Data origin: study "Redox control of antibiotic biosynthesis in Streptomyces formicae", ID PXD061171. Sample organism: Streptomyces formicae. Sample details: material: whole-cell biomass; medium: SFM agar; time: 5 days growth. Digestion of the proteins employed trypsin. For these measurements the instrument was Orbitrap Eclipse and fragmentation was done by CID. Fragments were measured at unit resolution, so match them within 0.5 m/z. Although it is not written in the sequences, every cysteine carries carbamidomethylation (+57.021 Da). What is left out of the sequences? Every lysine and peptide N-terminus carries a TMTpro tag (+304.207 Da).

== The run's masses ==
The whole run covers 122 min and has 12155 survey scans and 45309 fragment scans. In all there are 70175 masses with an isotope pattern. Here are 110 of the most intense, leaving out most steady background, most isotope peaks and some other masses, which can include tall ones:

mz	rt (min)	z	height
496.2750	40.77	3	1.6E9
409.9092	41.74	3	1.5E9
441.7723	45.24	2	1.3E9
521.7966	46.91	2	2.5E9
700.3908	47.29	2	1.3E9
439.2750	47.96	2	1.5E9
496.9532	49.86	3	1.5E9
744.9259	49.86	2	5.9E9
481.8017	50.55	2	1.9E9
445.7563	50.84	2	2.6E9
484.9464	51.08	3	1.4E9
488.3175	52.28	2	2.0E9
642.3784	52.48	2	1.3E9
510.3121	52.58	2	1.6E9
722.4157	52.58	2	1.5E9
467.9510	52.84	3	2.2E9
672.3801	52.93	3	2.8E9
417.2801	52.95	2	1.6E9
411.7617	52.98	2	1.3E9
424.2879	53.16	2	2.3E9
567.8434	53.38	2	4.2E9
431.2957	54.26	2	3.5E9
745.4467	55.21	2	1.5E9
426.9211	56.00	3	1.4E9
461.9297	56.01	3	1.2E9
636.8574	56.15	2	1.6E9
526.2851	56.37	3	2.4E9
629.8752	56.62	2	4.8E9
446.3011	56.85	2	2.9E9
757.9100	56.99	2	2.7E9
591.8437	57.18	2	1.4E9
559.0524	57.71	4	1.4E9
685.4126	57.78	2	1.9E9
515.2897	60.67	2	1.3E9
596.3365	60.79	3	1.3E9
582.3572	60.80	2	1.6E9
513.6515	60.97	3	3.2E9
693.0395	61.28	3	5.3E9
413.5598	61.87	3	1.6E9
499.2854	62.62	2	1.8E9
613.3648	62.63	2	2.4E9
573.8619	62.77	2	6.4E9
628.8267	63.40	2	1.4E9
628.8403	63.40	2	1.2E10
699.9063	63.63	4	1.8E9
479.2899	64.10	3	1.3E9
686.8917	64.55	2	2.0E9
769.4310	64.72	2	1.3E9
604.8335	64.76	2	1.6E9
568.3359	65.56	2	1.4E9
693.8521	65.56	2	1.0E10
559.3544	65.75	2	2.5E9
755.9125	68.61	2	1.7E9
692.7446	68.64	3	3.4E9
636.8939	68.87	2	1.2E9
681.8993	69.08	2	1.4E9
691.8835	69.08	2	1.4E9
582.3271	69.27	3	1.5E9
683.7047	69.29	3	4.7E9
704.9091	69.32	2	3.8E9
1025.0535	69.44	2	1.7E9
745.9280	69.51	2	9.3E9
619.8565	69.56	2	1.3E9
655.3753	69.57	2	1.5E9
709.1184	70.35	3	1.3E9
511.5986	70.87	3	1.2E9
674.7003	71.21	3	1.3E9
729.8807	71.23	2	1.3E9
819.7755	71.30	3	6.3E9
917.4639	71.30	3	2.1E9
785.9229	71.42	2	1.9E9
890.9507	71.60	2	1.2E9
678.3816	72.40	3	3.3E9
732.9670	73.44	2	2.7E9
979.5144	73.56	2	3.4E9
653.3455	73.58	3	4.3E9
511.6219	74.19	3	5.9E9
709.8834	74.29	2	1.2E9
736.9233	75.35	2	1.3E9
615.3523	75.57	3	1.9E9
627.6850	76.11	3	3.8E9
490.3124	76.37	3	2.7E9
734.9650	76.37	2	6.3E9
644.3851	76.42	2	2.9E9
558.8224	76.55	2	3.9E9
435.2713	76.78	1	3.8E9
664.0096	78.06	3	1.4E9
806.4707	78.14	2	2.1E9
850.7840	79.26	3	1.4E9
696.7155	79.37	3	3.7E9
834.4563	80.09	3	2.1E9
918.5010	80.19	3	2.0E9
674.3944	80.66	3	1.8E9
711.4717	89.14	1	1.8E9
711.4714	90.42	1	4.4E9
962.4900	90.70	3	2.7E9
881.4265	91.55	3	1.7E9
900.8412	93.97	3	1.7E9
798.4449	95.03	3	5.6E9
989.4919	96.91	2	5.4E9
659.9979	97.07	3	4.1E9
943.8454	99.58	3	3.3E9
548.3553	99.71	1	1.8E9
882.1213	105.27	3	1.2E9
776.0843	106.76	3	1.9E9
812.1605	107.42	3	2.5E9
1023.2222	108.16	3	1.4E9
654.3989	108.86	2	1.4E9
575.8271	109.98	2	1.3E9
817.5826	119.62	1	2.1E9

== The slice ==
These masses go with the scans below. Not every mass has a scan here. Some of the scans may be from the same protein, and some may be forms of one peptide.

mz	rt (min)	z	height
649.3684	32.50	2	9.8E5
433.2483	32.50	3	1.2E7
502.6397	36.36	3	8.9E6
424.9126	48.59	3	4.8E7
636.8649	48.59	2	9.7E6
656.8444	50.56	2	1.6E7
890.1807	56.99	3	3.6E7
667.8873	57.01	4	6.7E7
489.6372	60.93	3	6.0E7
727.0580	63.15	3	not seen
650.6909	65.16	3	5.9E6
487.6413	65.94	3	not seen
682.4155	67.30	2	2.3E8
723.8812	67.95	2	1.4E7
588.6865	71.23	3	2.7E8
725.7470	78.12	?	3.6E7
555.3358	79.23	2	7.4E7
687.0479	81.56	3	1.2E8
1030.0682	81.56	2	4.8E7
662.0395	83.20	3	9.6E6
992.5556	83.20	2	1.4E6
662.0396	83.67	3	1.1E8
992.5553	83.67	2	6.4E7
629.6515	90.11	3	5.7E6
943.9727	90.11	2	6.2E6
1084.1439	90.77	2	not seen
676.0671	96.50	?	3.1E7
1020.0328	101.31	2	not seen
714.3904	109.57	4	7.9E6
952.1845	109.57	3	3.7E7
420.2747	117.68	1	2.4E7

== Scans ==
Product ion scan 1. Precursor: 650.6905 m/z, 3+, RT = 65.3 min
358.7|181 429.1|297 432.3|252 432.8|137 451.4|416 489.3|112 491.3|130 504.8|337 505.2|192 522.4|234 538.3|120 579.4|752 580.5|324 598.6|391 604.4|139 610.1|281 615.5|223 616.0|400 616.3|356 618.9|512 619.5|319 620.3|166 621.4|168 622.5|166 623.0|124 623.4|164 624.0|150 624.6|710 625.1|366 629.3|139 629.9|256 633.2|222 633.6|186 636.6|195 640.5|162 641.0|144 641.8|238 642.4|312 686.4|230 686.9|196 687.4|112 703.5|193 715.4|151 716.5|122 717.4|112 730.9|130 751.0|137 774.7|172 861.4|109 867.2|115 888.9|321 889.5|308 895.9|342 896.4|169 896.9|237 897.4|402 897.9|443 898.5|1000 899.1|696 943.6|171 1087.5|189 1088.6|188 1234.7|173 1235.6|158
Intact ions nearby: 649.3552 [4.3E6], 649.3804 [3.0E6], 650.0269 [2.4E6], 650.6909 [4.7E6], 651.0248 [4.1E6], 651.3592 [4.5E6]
Marked peaks: 451.4 -> y1 +K, 522.4 -> y2 +A, 579.4 -> y3 +G, 358.7 -> y4++ +H, 432.3 -> y5++ +F, 624.6 -> y9++, 730.9 -> y11++ +LV, 491.3 -> b2 +AD, 604.4 -> b3 +L, 703.5 -> b4 +V, 1087.5 -> b8, 1234.7 -> b9 +F, 686.4 -> b10++ +H, 580.5 -> y3 isotope, 1235.6 -> b9 isotope
Top hit: ADLVGPDDFHGAK
Est. probability: 0.99
From: Adenine/guanine phosphoribosyltransferase-related PRPP-binding proteins (KY5_2437c, A0A291Q7H8)

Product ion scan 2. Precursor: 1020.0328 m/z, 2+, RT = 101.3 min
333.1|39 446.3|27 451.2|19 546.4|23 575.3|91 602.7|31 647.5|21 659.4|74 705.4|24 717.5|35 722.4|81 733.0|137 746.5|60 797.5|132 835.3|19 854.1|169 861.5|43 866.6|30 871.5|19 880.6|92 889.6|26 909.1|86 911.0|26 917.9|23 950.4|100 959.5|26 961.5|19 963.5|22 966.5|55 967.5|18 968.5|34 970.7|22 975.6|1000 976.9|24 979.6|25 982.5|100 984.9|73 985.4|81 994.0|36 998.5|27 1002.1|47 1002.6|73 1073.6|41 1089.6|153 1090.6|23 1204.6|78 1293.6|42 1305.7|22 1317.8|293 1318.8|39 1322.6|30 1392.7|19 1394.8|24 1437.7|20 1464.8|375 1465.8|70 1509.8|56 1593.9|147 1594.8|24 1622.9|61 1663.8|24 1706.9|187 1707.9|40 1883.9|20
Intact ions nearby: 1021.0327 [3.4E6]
Marked peaks: no assignments
Top hit: no peptide assigned

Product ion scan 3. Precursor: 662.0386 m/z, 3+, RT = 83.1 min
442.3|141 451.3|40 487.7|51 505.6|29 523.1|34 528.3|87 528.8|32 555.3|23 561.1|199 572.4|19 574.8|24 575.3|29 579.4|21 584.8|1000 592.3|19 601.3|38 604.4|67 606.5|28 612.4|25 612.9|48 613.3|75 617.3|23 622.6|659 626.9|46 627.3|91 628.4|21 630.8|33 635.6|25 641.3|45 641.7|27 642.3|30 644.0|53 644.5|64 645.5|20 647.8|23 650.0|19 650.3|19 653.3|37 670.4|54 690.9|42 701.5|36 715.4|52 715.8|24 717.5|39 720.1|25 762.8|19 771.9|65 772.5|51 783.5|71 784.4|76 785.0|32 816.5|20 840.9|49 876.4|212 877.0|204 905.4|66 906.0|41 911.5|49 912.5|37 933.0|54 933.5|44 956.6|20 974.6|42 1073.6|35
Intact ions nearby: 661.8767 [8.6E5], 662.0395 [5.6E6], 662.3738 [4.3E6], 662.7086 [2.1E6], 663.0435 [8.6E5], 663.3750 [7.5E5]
Marked peaks: 442.3 -> y4, 670.4 -> y6 +DI, 783.5 -> y7 +L, 911.5 -> y8 +Q, 572.4 -> b3 +GPL, 701.5 -> b4 +E, 974.6 -> b7 +GDT, 1073.6 -> b8 +V, 528.3 -> b8-H2O++, 912.5 -> y8 isotope
Top hit: GPLEGDTVQLDIPAVR
Est. probability: 0.90
From: Pyrophosphate--fructose 6-phosphate 1-phosphotransferase (pfp, A0A291Q5P3)

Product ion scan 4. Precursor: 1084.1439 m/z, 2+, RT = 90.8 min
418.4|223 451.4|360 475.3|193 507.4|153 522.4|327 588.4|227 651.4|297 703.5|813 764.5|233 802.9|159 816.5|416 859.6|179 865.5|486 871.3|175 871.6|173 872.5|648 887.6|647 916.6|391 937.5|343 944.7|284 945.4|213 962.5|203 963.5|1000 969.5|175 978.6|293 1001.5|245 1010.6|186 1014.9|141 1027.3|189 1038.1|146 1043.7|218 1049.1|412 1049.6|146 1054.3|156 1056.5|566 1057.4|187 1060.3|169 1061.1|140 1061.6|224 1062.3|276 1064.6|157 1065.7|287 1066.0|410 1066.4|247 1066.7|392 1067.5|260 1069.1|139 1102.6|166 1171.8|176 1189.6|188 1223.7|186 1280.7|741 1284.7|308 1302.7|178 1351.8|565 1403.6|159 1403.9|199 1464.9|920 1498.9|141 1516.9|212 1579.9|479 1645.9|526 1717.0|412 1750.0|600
Marked peaks: 451.4 -> y1 +K, 522.4 -> y2 +A, 651.4 -> y3 +E, 764.5 -> y4 +L, 865.5 -> y5 +T, 978.6 -> y6 +I, 1065.7 -> y7 +S, 1223.7 -> y9 +GT, 1280.7 -> y10 +G, 1351.8 -> y11 +A, 1464.9 -> y12 +L, 1579.9 -> y13 +D, 1750.0 -> y15 +GI, 418.4 -> b1 +L, 475.3 -> b2 +G, 588.4 -> b3 +I, 703.5 -> b4 +D, 816.5 -> b5 +L, 887.6 -> b6 +A, 944.7 -> b7 +G, 1001.5 -> b8 +G, 1102.6 -> b9 +T, 1189.6 -> b10 +S, 1302.7 -> b11 +I, 1403.9 -> b12 +T, 1516.9 -> b13 +L, 1645.9 -> b14 +E, 1717.0 -> b15 +A, 1171.8 -> b10-H2O, 1498.9 -> b13-H2O, 859.6 -> a6, 916.6 -> a7
Top hit: LGIDLAGGTSITLEAK
Est. probability: 0.99
From: Protein translocase subunit SecD (secD, A0A291Q484)

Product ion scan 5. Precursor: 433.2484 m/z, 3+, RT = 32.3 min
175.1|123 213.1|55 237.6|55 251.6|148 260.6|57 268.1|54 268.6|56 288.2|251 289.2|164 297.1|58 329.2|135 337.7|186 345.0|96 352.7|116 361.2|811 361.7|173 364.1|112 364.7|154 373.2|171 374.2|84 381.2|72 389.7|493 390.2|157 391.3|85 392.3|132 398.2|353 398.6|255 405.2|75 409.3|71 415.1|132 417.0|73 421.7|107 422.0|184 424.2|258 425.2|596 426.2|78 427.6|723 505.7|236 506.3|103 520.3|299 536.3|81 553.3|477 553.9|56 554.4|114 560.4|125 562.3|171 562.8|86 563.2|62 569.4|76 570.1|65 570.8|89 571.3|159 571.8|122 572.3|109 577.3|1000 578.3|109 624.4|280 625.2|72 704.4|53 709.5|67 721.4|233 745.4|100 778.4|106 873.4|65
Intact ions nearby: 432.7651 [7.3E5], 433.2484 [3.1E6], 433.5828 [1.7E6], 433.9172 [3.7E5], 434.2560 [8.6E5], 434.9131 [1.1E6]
Marked peaks: 175.1 -> y1 +R, 288.2 -> y2 +L, 425.2 -> y3 +H, 213.1 -> y3++, 553.3 -> y4 +Q, 624.4 -> y5 +A, 721.4 -> y6 +P, 361.2 -> y6++, 778.4 -> y7 +G, 389.7 -> y7++, 392.3 -> b1 +S, 520.3 -> b2 +Q, 577.3 -> b3 +G, 337.7 -> b4++ +P, 745.4 -> b5 +A, 373.2 -> b5++, 873.4 -> b6 +Q, 505.7 -> b7++ +H, 562.3 -> b8++ +L, 536.3 -> y4-NH3, 704.4 -> y6-NH3, 427.6 -> parent-H2O+++, 426.2 -> y3 isotope, 578.3 -> b3 isotope, 625.2 -> y5 isotope
Top hit: SQGPAQHLR
Est. probability: 0.99
From: Activator of Hsp90 ATPase homologue 1/2-like C-terminal domain-containing protein (KY5_4593, A0A291QD42)

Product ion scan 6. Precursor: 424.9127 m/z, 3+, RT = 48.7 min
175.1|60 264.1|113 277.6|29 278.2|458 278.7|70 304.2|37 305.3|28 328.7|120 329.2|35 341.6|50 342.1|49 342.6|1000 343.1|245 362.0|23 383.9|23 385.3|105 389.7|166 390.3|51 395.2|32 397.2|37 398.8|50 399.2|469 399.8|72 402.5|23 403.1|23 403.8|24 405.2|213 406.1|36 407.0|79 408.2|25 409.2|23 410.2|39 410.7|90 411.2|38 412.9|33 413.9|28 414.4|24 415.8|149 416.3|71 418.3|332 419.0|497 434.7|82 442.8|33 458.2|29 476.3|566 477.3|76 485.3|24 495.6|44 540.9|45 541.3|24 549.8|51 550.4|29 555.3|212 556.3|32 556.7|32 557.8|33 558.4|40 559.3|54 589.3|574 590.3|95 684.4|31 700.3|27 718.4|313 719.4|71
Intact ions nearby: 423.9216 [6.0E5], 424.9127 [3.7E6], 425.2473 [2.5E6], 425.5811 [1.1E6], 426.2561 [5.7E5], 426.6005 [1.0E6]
Marked peaks: 175.1 -> y1 +R, 304.2 -> y2 +E, 405.2 -> y3 +T, 476.3 -> y4 +A, 589.3 -> y5 +L, 718.4 -> y6 +E, 418.3 -> b1 +L, 555.3 -> b2 +H, 278.2 -> b2++, 684.4 -> b3 +E, 342.6 -> b3++, 399.2 -> b4++ +L, 434.7 -> b5++ +A, 485.3 -> b6++ +T, 549.8 -> b7++ +E, 419.0 -> parent-H2O+++, 406.1 -> y3 isotope, 477.3 -> y4 isotope, 556.3 -> b2 isotope, 590.3 -> y5 isotope, 719.4 -> y6 isotope
Top hit: LHELATER
Est. probability: 0.99
From: Long-chain-fatty-acid--CoA ligase (KY5_0297c, A0A291Q1D9)

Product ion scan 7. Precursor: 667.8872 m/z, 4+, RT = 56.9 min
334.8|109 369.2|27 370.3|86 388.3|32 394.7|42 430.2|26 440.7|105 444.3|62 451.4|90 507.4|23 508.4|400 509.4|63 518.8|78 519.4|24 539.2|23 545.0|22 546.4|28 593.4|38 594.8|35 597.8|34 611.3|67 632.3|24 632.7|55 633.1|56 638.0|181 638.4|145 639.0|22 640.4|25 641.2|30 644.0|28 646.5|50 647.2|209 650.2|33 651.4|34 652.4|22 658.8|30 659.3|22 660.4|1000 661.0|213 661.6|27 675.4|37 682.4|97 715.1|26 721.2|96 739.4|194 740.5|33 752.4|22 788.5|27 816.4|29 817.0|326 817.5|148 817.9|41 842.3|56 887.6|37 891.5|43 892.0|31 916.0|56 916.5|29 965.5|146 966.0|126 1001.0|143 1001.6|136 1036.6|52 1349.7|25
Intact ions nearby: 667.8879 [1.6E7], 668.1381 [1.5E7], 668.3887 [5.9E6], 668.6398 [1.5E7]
Marked peaks: 451.4 -> y1 +K, 508.4 -> y2 +G, 334.8 -> y3++ +C, 739.4 -> y4 +A, 370.3 -> y4++, 1036.6 -> y7 +PTV, 1349.7 -> y10 +PSE, 675.4 -> y10++, 891.5 -> y11++ +K, 647.2 -> y13+++ +GV, 546.4 -> b3 +VAA, 788.5 -> b6 +GQG, 887.6 -> b7 +V, 660.4 -> b8++ +K, 817.0 -> b11++ +PSE, 965.5 -> b14++ +PTV, 1001.0 -> b15++ +A, 509.4 -> y2 isotope, 740.5 -> y4 isotope
Top hit: VAAGQGVKPSEPTVACGK
Est. probability: 0.99
From: Protein translocase subunit SecD (secD, A0A291Q484)

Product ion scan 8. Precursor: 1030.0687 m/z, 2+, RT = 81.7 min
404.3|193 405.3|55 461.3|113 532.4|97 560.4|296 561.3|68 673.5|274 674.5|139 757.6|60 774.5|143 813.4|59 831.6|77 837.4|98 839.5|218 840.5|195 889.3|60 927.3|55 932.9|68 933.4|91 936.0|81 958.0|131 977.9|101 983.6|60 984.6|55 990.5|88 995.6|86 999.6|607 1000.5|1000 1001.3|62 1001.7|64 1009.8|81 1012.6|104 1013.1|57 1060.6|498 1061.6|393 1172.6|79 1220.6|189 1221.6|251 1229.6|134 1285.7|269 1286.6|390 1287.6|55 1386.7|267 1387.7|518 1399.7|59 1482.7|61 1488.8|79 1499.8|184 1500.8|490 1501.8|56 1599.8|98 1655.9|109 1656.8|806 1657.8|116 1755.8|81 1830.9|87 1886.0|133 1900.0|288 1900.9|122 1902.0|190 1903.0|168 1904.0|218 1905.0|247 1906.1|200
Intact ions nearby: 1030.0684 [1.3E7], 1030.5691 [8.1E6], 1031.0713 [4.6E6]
Marked peaks: 839.5 -> y8, 999.6 -> y9 +C, 1285.7 -> y13, 1386.7 -> y14 +T, 1499.8 -> y15 +L, 1655.9 -> y17 +GV, 404.3 -> b1 +V, 461.3 -> b2 +G, 560.4 -> b3 +V, 673.5 -> b4 +L, 774.5 -> b5 +T, 831.6 -> b6 +G, 1060.6 -> b9 +GGD, 1220.6 -> b10 +C, 1482.7 -> y15-NH3, 757.6 -> b5-NH3, 813.4 -> b6-H2O, 532.4 -> a3, 405.3 -> b1 isotope, 561.3 -> b3 isotope, 674.5 -> b4 isotope, 1061.6 -> b9 isotope
Top hit: VGVLTGGGDCPGLNAVIR
Est. probability: 0.90
From: Pyrophosphate--fructose 6-phosphate 1-phosphotransferase (pfp, A0A291Q5P3)

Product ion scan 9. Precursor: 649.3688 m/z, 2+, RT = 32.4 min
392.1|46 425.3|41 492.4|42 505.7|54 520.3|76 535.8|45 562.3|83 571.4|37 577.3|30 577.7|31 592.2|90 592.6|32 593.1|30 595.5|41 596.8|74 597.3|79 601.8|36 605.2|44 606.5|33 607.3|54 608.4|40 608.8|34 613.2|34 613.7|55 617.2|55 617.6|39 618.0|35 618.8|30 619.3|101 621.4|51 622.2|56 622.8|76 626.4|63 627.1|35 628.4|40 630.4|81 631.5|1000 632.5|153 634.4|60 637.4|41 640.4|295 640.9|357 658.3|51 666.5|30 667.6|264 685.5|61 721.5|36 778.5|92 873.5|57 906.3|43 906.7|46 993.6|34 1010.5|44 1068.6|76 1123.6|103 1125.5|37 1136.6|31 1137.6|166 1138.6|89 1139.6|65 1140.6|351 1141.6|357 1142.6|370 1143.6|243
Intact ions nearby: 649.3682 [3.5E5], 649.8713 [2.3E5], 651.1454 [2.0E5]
The same neutral mass as scan 5, at another charge and at about the same time. Shared peaks include scan 5's b1, b2, b3, b6, b8++, y3, y6 and y7.
Marked peaks: 425.3 -> y3 +HLR, 721.5 -> y6 +PAQ, 778.5 -> y7 +G, 392.1 -> b1 +S, 520.3 -> b2 +Q, 577.3 -> b3 +G, 873.5 -> b6 +PAQ, 1010.5 -> b7 +H, 1123.6 -> b8 +L, 562.3 -> b8++, 607.3 -> y5-NH3, 993.6 -> b7-NH3, 492.4 -> a2, 640.4 -> parent-H2O++
Top hit: SQGPAQHLR
Est. probability: 0.98
From: Activator of Hsp90 ATPase homologue 1/2-like C-terminal domain-containing protein (KY5_4593, A0A291QD42)

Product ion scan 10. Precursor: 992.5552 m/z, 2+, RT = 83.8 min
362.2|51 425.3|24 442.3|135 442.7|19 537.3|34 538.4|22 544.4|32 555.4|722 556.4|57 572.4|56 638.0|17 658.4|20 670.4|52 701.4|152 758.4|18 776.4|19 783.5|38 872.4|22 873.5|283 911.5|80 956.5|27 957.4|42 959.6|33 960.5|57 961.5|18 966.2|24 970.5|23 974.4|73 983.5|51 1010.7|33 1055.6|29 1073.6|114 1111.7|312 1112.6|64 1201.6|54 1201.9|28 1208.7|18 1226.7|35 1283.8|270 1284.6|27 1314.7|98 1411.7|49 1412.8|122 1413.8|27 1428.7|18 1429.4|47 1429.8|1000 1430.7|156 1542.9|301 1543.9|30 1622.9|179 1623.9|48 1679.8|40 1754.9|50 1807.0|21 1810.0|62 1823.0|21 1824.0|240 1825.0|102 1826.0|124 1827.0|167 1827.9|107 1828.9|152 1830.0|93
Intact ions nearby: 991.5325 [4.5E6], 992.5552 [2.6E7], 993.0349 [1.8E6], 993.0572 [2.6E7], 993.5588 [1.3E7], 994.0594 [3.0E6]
Same neutral mass as scan 3, in a different charge state. The peaks in common include scan 3's b3, b4, b7, b8, y4, y6, y7 and y8.
Marked peaks: 442.3 -> y4, 555.4 -> y5 +I, 670.4 -> y6 +D, 783.5 -> y7 +L, 911.5 -> y8 +Q, 1010.7 -> y9 +V, 1111.7 -> y10 +T, 1226.7 -> y11 +D, 1283.8 -> y12 +G, 1412.8 -> y13 +E, 1622.9 -> y15 +PL, 362.2 -> b1 +G, 572.4 -> b3 +PL, 701.4 -> b4 +E, 758.4 -> b5 +G, 873.5 -> b6 +D, 974.4 -> b7 +T, 1073.6 -> b8 +V, 1201.6 -> b9 +Q, 1314.7 -> b10 +L, 1429.8 -> b11 +D, 1542.9 -> b12 +I, 1810.0 -> b15 +PAV, 425.3 -> y4-NH3, 537.3 -> y5-H2O, 1208.7 -> y11-H2O, 956.5 -> b7-H2O, 1055.6 -> b8-H2O, 1411.7 -> b11-H2O, 544.4 -> a3, 983.5 -> parent-H2O++, 1112.6 -> y10 isotope, 1284.6 -> y12 isotope, 1413.8 -> y13 isotope, 1430.7 -> b11 isotope, 1543.9 -> b12 isotope, 1623.9 -> y15 isotope
Top hit: GPLEGDTVQLDIPAVR
Est. probability: 0.99
From: Pyrophosphate--fructose 6-phosphate 1-phosphotransferase (pfp, A0A291Q5P3)

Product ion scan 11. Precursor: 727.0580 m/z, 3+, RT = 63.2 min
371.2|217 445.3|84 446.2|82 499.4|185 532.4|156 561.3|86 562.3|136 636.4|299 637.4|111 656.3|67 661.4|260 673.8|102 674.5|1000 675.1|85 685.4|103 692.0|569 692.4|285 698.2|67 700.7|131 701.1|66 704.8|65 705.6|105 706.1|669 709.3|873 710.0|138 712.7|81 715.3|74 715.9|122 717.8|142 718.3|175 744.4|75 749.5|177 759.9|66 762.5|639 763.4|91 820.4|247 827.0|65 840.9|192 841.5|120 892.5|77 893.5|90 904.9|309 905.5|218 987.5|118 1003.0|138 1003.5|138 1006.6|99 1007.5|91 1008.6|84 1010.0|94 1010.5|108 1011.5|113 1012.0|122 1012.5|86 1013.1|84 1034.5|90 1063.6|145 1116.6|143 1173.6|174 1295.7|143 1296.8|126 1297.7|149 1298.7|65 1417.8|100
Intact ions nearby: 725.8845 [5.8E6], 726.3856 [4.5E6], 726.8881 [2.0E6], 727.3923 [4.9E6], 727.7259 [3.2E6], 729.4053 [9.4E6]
Marked peaks: 371.2 -> y3 +PVR, 499.4 -> y4 +Q, 636.4 -> y5 +H, 749.5 -> y6 +L, 820.4 -> y7 +A, 1006.6 -> y8 +W, 1063.6 -> y9 +G, 532.4 -> y9++, 1417.8 -> y13, 709.3 -> y13++, 759.9 -> y14++ +T, 562.3 -> b2 +QE, 661.4 -> b3 +V, 762.5 -> b4 +T, 987.5 -> b7 +PGA, 1116.6 -> b8 +E, 1173.6 -> b9 +G, 715.9 -> b11++ +WA, 840.9 -> b13++ +LH, 904.9 -> b14++ +Q, 1003.0 -> b16++ +PV, 744.4 -> b4-H2O, 637.4 -> y5 isotope, 763.4 -> b4 isotope
Top hit: QEVTPGAEGWALHQPVR
Est. probability: 0.99
From: Arylamine N-acetyltransferase (KY5_5039, A0A291QEW7)

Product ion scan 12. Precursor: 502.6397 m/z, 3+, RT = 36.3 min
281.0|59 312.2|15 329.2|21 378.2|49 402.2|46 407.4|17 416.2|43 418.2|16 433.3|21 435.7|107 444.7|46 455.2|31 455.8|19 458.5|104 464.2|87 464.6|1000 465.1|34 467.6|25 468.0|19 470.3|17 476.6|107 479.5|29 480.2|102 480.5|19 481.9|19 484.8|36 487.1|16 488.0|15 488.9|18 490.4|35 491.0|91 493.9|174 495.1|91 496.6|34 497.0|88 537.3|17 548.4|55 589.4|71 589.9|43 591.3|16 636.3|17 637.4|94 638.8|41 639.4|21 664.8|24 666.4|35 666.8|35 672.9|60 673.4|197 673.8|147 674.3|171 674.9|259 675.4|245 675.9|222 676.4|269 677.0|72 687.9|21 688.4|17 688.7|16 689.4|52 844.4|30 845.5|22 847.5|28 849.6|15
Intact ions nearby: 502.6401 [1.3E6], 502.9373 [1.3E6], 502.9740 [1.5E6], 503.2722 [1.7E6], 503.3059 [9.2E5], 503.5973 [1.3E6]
Marked peaks: 329.2 -> y3 +PGR, 458.5 -> y6++ +PGK, 493.9 -> y7++ +A, 433.3 -> b1 +Q, 589.4 -> b6++, 666.4 -> b8++ +PG, 497.0 -> parent-H2O+++
Top hit: QSAPGKPGR
Est. probability: 0.80
From: Protein translocase subunit SecD (secD, A0A291Q484), if the peptide is right

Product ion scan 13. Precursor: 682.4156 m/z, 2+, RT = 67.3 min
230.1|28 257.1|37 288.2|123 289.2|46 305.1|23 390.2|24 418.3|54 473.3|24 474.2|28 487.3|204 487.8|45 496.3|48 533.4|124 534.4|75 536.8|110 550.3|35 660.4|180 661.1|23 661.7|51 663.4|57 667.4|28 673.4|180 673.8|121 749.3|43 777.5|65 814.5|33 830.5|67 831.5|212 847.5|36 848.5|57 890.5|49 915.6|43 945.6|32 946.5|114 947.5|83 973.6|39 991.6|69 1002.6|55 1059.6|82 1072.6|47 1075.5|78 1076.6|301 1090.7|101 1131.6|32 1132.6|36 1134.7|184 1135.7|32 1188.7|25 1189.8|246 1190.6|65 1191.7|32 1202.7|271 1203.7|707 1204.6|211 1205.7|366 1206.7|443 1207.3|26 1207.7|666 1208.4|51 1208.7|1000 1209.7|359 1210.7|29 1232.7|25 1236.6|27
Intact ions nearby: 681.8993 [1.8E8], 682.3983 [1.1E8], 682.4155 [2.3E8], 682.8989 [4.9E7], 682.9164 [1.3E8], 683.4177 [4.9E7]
Marked peaks: 474.2 -> y4, 814.5 -> y7 +LNL, 915.6 -> y8 +T, 1002.6 -> y9 +S, 550.3 -> b3 +GST, 663.4 -> b4 +L, 777.5 -> b5 +N, 890.5 -> b6 +L, 991.6 -> b7 +T, 1090.7 -> b8 +V, 1189.8 -> b9 +V, 257.1 -> y2-NH3, 973.6 -> b7-H2O, 1072.6 -> b8-H2O, 673.4 -> parent-H2O++, 1190.6 -> b9 isotope
Top hit: GSTLNLTVVR
Est. probability: 0.90
From: D-alanyl-D-alanine dipeptidase (KY5_1125, A0A291Q3P6)

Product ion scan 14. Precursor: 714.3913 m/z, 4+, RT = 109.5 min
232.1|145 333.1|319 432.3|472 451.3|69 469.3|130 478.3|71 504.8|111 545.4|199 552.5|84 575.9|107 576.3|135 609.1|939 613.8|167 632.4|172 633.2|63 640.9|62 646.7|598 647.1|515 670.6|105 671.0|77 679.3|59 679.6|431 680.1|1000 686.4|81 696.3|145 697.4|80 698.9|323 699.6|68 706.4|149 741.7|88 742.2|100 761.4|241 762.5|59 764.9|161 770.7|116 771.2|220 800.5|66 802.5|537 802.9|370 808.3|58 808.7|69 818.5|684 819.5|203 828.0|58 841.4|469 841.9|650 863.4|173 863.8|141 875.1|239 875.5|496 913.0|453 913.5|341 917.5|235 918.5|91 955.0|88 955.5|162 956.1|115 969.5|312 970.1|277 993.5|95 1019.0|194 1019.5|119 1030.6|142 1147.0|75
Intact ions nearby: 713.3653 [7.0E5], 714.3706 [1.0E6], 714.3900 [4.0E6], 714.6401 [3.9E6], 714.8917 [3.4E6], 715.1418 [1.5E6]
Marked peaks: 232.1 -> y2 +GR, 333.1 -> y3 +T, 432.3 -> y4 +V, 545.4 -> y5 +L, 632.4 -> y6 +S, 761.4 -> y7 +E, 818.5 -> y8 +G, 917.5 -> y9 +V, 1030.6 -> y10 +L, 469.3 -> b6++, 504.8 -> b7++ +A, 613.8 -> b9++ +FA, 671.0 -> b10++ +N, 706.4 -> b11++ +A, 770.7 -> b13++ +GA, 828.0 -> b14++ +D, 863.4 -> b15++ +A, 913.0 -> b16++ +V, 969.5 -> b17++ +L, 1019.0 -> b18++ +V, 800.5 -> y8-H2O, 633.2 -> y6 isotope, 762.5 -> y7 isotope, 819.5 -> y8 isotope, 918.5 -> y9 isotope
Top hit: GPHDLIAFANAGADAVLVGESLVTGR
Est. probability: 0.99
From: Indole-3-glycerol phosphate synthase (trpC, A0A291Q6C1)

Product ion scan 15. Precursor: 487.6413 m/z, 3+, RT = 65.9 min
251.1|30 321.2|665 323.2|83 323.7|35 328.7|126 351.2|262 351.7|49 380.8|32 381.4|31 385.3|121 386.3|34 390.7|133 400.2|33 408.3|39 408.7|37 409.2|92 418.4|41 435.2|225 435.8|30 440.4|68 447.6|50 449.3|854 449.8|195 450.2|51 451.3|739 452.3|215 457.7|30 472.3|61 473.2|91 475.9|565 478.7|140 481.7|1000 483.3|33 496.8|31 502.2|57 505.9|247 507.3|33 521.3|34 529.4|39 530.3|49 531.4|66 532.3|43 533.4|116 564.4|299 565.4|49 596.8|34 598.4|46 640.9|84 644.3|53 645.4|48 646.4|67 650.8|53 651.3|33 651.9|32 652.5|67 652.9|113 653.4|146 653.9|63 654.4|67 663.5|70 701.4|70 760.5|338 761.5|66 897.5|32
Marked peaks: 451.3 -> y1 +K, 564.4 -> y2 +L, 701.4 -> y3 +H, 351.2 -> y3++, 409.2 -> y4++ +D, 418.4 -> b1 +I, 323.2 -> b4++ +GGL, 760.5 -> b5 +D, 897.5 -> b6 +H, 449.3 -> b6++, 505.9 -> b7++ +L, 481.7 -> parent-H2O+++, 452.3 -> y1 isotope, 565.4 -> y2 isotope, 761.5 -> b5 isotope
Top hit: IGGLDHLK
Est. probability: 0.99
From: assimilatory sulfite reductase (ferredoxin) (KY5_3397c, A0A291QAB8)

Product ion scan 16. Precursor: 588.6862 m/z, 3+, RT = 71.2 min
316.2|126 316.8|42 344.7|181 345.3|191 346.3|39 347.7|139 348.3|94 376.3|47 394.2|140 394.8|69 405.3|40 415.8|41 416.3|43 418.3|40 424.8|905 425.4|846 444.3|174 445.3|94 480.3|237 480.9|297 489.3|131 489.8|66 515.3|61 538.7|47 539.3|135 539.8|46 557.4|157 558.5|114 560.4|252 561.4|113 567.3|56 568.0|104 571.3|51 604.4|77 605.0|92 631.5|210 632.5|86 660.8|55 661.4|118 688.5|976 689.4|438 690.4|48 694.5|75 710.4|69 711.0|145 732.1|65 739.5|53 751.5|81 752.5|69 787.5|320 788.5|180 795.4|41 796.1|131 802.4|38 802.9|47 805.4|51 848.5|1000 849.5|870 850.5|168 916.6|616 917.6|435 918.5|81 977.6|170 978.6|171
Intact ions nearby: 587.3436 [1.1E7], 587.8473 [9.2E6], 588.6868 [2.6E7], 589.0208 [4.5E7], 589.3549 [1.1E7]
Marked peaks: 345.3 -> y3 +GIR, 444.3 -> y4 +V, 557.4 -> y5 +L, 694.5 -> y6 +H, 347.7 -> y6++, 751.5 -> y7 +G, 376.3 -> y7++, 848.5 -> y8 +P, 424.8 -> y8++, 977.6 -> y9 +E, 567.3 -> y11++ +GV, 418.3 -> b1 +L, 560.4 -> b3 +AA, 631.5 -> b4 +A, 688.5 -> b5 +G, 787.5 -> b6 +V, 916.6 -> b7 +E, 604.4 -> b10++ +PGH, 660.8 -> b11++ +L, 710.4 -> b12++ +V, 795.4 -> b14++ +GI, 480.3 -> y9-H2O++, 489.3 -> b2 or y9++, 561.4 -> b3 isotope, 632.5 -> b4 isotope, 689.4 -> b5 isotope, 788.5 -> b6 isotope, 917.6 -> b7 isotope
Top hit: LAAAGVEPGHLVGIR
Est. probability: 0.99
From: Long-chain-fatty-acid--CoA ligase (KY5_0297c, A0A291Q1D9)

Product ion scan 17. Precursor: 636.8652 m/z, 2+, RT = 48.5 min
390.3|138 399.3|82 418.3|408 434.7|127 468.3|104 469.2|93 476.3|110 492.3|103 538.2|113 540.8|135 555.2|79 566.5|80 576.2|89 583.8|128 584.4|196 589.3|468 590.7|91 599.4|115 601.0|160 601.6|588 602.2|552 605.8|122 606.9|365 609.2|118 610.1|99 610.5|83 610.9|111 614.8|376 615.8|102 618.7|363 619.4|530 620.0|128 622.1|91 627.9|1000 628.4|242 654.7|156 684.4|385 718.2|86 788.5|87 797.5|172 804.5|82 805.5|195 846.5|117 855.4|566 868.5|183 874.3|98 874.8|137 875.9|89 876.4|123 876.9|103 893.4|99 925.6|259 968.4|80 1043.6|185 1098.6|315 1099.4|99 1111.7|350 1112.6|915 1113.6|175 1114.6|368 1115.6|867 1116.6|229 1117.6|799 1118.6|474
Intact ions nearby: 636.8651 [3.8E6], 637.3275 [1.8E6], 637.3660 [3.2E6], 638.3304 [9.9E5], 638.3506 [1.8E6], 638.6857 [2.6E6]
The same neutral mass as scan 6, at another charge and at about the same time. Recurring here: that scan's b1, b2, b3, y4 and y5.
Marked peaks: 476.3 -> y4, 589.3 -> y5 +L, 855.4 -> y7 +HE, 418.3 -> b1 +L, 555.2 -> b2 +H, 684.4 -> b3 +E, 797.5 -> b4 +L, 868.5 -> b5 +A, 1098.6 -> b7 +TE, 390.3 -> a1, 627.9 -> parent-H2O++, 1099.4 -> b7 isotope
Top hit: LHELATER
Est. probability: 0.99
From: Long-chain-fatty-acid--CoA ligase (KY5_0297c, A0A291Q1D9)

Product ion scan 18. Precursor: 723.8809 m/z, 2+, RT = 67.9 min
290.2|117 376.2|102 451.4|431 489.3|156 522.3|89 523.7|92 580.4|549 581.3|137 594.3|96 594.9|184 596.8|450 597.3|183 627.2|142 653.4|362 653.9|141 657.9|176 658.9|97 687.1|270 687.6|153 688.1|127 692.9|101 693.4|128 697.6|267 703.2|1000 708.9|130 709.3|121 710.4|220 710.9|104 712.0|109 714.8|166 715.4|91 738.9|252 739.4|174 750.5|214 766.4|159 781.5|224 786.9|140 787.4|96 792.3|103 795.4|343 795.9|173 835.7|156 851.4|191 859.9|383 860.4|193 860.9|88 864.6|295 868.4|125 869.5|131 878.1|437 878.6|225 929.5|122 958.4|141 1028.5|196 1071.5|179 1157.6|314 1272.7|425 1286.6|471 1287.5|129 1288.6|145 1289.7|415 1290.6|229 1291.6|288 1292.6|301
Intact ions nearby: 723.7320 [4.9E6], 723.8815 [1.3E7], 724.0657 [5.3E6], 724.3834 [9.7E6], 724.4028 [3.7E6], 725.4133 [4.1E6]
Marked peaks: 290.2 -> y2 +DR, 795.4 -> y6, 958.4 -> y7 +Y, 1071.5 -> y8 +L, 376.2 -> b1 +A, 489.3 -> b2 +L, 766.4 -> b4 +YN, 929.5 -> b5 +Y, 1028.5 -> b6 +V, 1157.6 -> b7 +E, 1272.7 -> b8 +D, 714.8 -> parent-H2O++
Top hit: ALYNYVEDR
Est. probability: 0.90
From: Transcriptional regulator, TetR family (KY5_5070c, A0A291QEV0)

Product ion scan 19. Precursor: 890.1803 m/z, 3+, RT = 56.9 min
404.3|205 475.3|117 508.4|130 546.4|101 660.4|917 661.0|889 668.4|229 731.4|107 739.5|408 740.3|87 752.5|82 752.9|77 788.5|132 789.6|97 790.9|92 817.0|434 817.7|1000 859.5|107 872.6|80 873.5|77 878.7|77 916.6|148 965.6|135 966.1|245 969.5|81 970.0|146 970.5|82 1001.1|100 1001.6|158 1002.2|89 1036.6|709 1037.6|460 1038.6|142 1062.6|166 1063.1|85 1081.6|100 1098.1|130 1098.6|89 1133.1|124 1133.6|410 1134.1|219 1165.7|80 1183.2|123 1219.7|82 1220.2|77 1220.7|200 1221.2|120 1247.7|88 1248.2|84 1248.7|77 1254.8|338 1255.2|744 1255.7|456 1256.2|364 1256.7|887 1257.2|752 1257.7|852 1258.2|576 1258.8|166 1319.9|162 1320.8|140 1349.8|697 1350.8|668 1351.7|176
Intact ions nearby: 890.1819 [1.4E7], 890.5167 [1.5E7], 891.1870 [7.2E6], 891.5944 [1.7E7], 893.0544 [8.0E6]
The same neutral mass as scan 7, in a different charge state and at about the same time. The peaks in common include that scan's b8++, b11++, b14++, b15++, y2, y4, y7 and y10.
Marked peaks: 508.4 -> y2 +GK, 668.4 -> y3 +C, 739.5 -> y4 +A, 1036.6 -> y7 +PTV, 1165.7 -> y8 +E, 1349.8 -> y10 +PS, 970.0 -> y13++ +GVK, 1098.1 -> y16++ +AGQ, 1133.6 -> y17++ +A, 404.3 -> b1 +V, 475.3 -> b2 +A, 546.4 -> b3 +A, 731.4 -> b5 +GQ, 788.5 -> b6 +G, 1319.9 -> b8 +VK, 660.4 -> b8++, 752.5 -> b10++ +PS, 817.0 -> b11++ +E, 965.6 -> b14++ +PTV, 1001.1 -> b15++ +A, 859.5 -> a7, 740.3 -> y4 isotope, 1037.6 -> y7 isotope, 1320.8 -> b8 isotope, 1350.8 -> y10 isotope
Top hit: VAAGQGVKPSEPTVACGK
Est. probability: 0.99
From: Protein translocase subunit SecD (secD, A0A291Q484)

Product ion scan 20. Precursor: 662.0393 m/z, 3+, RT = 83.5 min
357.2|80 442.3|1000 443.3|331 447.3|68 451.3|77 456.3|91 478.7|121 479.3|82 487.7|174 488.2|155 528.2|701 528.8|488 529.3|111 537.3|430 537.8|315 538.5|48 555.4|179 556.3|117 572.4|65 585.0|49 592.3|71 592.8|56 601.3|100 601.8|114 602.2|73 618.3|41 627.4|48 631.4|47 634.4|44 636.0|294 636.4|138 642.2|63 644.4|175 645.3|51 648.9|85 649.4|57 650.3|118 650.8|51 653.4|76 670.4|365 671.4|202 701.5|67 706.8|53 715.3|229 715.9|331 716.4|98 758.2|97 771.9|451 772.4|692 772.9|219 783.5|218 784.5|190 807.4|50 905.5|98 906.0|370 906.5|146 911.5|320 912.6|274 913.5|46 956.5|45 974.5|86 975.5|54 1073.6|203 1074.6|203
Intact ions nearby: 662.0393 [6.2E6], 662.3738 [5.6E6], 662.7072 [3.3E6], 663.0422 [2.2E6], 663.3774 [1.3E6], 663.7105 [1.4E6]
The same neutral mass as scan 10, in a different charge state and at about the same time. Shared peaks include scan 10's b4, b7, b8, y4, y5, y6, y7 and y8.
Marked peaks: 442.3 -> y4, 555.4 -> y5 +I, 670.4 -> y6 +D, 783.5 -> y7 +L, 911.5 -> y8 +Q, 456.3 -> y8++, 572.4 -> b3 +GPL, 701.5 -> b4 +E, 974.5 -> b7 +GDT, 1073.6 -> b8 +V, 537.3 -> b8++, 601.3 -> b9++ +Q, 715.9 -> b11++ +LD, 771.9 -> b12++ +I, 906.0 -> b15++ +PAV, 653.4 -> y6-NH3, 447.3 -> y8-H2O++, 956.5 -> b7-H2O, 528.2 -> b8-H2O++, 648.9 -> b10-H2O++, 443.3 -> y4 isotope, 671.4 -> y6 isotope, 975.5 -> b7 isotope
Top hit: GPLEGDTVQLDIPAVR
Est. probability: 0.99
From: Pyrophosphate--fructose 6-phosphate 1-phosphotransferase (pfp, A0A291Q5P3)

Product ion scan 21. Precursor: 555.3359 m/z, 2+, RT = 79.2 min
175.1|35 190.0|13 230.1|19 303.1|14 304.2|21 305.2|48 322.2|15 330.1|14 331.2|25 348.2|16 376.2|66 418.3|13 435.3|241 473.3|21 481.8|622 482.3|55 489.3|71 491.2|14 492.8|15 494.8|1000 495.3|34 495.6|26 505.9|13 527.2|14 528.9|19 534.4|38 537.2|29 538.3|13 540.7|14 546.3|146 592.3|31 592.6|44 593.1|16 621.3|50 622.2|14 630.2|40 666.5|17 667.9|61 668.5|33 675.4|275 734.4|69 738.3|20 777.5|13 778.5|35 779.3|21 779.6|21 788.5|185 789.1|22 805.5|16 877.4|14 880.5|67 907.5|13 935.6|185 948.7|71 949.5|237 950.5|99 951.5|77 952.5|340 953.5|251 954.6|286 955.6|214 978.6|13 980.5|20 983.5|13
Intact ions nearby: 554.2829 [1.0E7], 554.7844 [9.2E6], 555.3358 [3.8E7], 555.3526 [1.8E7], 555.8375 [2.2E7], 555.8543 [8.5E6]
Marked peaks: 175.1 -> y1 +R, 322.2 -> y2 +F, 435.3 -> y3 +L, 621.3 -> y5 +GE, 734.4 -> y6 +I, 376.2 -> b1 +A, 489.3 -> b2 +I, 675.4 -> b4 +GE, 788.5 -> b5 +L, 935.6 -> b6 +F, 304.2 -> y2-H2O, 305.2 -> y2-NH3, 622.2 -> y5 isotope
Top hit: AIGELFR
Est. probability: 0.99
From: Cell division protein SepF (sepF, A0A291Q5D1)

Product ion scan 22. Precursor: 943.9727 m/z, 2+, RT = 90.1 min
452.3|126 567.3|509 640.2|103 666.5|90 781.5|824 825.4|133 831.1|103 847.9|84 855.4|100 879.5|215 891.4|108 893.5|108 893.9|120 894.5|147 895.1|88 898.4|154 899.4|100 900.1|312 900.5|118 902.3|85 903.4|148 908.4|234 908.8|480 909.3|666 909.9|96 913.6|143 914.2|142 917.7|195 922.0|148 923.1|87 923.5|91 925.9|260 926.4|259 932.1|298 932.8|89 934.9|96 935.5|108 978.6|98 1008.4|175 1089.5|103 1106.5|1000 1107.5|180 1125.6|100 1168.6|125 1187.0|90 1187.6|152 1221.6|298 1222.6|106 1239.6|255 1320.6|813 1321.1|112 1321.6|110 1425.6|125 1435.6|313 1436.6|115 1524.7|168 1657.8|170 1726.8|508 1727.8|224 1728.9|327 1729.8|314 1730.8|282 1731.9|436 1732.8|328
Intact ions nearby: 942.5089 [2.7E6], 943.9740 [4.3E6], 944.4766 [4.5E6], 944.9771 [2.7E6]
Marked peaks: 879.5 -> y7, 1106.5 -> y9 +QV, 1221.6 -> y10 +D, 1320.6 -> y11 +V, 1435.6 -> y12 +D, 452.3 -> b1 +F, 567.3 -> b2 +D, 666.5 -> b3 +V, 781.5 -> b4 +D, 909.3 -> b5 +Q, 1008.4 -> b6 +V, 1168.6 -> b7 +C, 1239.6 -> b8 +A, 1425.6 -> b9 +W, 1524.7 -> b10 +V, 1089.5 -> y9-NH3, 891.4 -> b5-H2O, 934.9 -> parent-H2O++, 1107.5 -> y9 isotope, 1436.6 -> y12 isotope
Top hit: FDVDQVCAWVTSR
Est. probability: 0.99
From: Pyrophosphate--fructose 6-phosphate 1-phosphotransferase (pfp, A0A291Q5P3)

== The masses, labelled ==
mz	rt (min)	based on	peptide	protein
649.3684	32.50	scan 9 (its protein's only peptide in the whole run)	SQGPAQHLR	Activator of Hsp90 ATPase homologue 1/2-like C-terminal domain-containing protein (A0A291QD42) (rests on one peptide)
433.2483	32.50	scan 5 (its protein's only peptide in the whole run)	SQGPAQHLR	Activator of Hsp90 ATPase homologue 1/2-like C-terminal domain-containing protein (A0A291QD42) (rests on one peptide)
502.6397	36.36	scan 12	QSAPGKPGR (uncertain)	secD, if the peptide is right
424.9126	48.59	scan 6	LHELATER	Long-chain-fatty-acid--CoA ligase (A0A291Q1D9)
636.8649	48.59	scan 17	LHELATER	Long-chain-fatty-acid--CoA ligase (A0A291Q1D9)
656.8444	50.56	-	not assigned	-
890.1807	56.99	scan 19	VAAGQGVKPSEPTVACGK	secD
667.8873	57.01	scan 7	VAAGQGVKPSEPTVACGK	secD
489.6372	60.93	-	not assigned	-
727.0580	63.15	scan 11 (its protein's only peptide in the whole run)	QEVTPGAEGWALHQPVR	Arylamine N-acetyltransferase (A0A291QEW7) (rests on one peptide)
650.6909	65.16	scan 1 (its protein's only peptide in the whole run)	ADLVGPDDFHGAK	Adenine/guanine phosphoribosyltransferase-related PRPP-binding proteins (A0A291Q7H8) (rests on one peptide)
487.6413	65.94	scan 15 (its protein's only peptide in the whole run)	IGGLDHLK	assimilatory sulfite reductase (ferredoxin) (A0A291QAB8) (rests on one peptide)
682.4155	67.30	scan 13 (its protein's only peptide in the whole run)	GSTLNLTVVR	D-alanyl-D-alanine dipeptidase (A0A291Q3P6) (rests on one peptide)
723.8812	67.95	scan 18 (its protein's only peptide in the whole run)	ALYNYVEDR	Transcriptional regulator, TetR family (A0A291QEV0) (rests on one peptide)
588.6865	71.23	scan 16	LAAAGVEPGHLVGIR	Long-chain-fatty-acid--CoA ligase (A0A291Q1D9)
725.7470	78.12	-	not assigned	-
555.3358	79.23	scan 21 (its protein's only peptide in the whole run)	AIGELFR	sepF (rests on one peptide)
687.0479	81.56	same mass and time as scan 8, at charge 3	VGVLTGGGDCPGLNAVIR	pfp
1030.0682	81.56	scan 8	VGVLTGGGDCPGLNAVIR	pfp
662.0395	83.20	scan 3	GPLEGDTVQLDIPAVR	pfp
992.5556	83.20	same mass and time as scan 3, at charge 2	GPLEGDTVQLDIPAVR	pfp
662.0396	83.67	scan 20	GPLEGDTVQLDIPAVR	pfp
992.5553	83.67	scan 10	GPLEGDTVQLDIPAVR	pfp
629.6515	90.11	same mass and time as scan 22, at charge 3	FDVDQVCAWVTSR	pfp
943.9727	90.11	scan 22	FDVDQVCAWVTSR	pfp
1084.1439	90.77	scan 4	LGIDLAGGTSITLEAK	secD
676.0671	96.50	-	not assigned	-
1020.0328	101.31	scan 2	not assigned	-
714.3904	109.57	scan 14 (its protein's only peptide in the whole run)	GPHDLIAFANAGADAVLVGESLVTGR	trpC (rests on one peptide)
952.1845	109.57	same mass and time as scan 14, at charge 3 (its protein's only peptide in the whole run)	GPHDLIAFANAGADAVLVGESLVTGR	trpC (rests on one peptide)
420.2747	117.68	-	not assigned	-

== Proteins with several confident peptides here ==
- Scans 3, 8, 10, 20 and 22: 3 peptides of Pyrophosphate--fructose 6-phosphate 1-phosphotransferase (pfp, A0A291Q5P3). These scans cover residues 3-20, 43-58 and 197-209 of its 342 residues.
- Scans 4, 7 and 19: 2 peptides of Protein translocase subunit SecD (secD, A0A291Q484). These scans cover residues 51-66 and 238-255 of its 586 residues. Scan 12 may belong here too.
- Scans 6, 16 and 17: 2 peptides of Long-chain-fatty-acid--CoA ligase (KY5_0297c, A0A291Q1D9). These scans cover residues 35-42 and 46-60 of its 501 residues.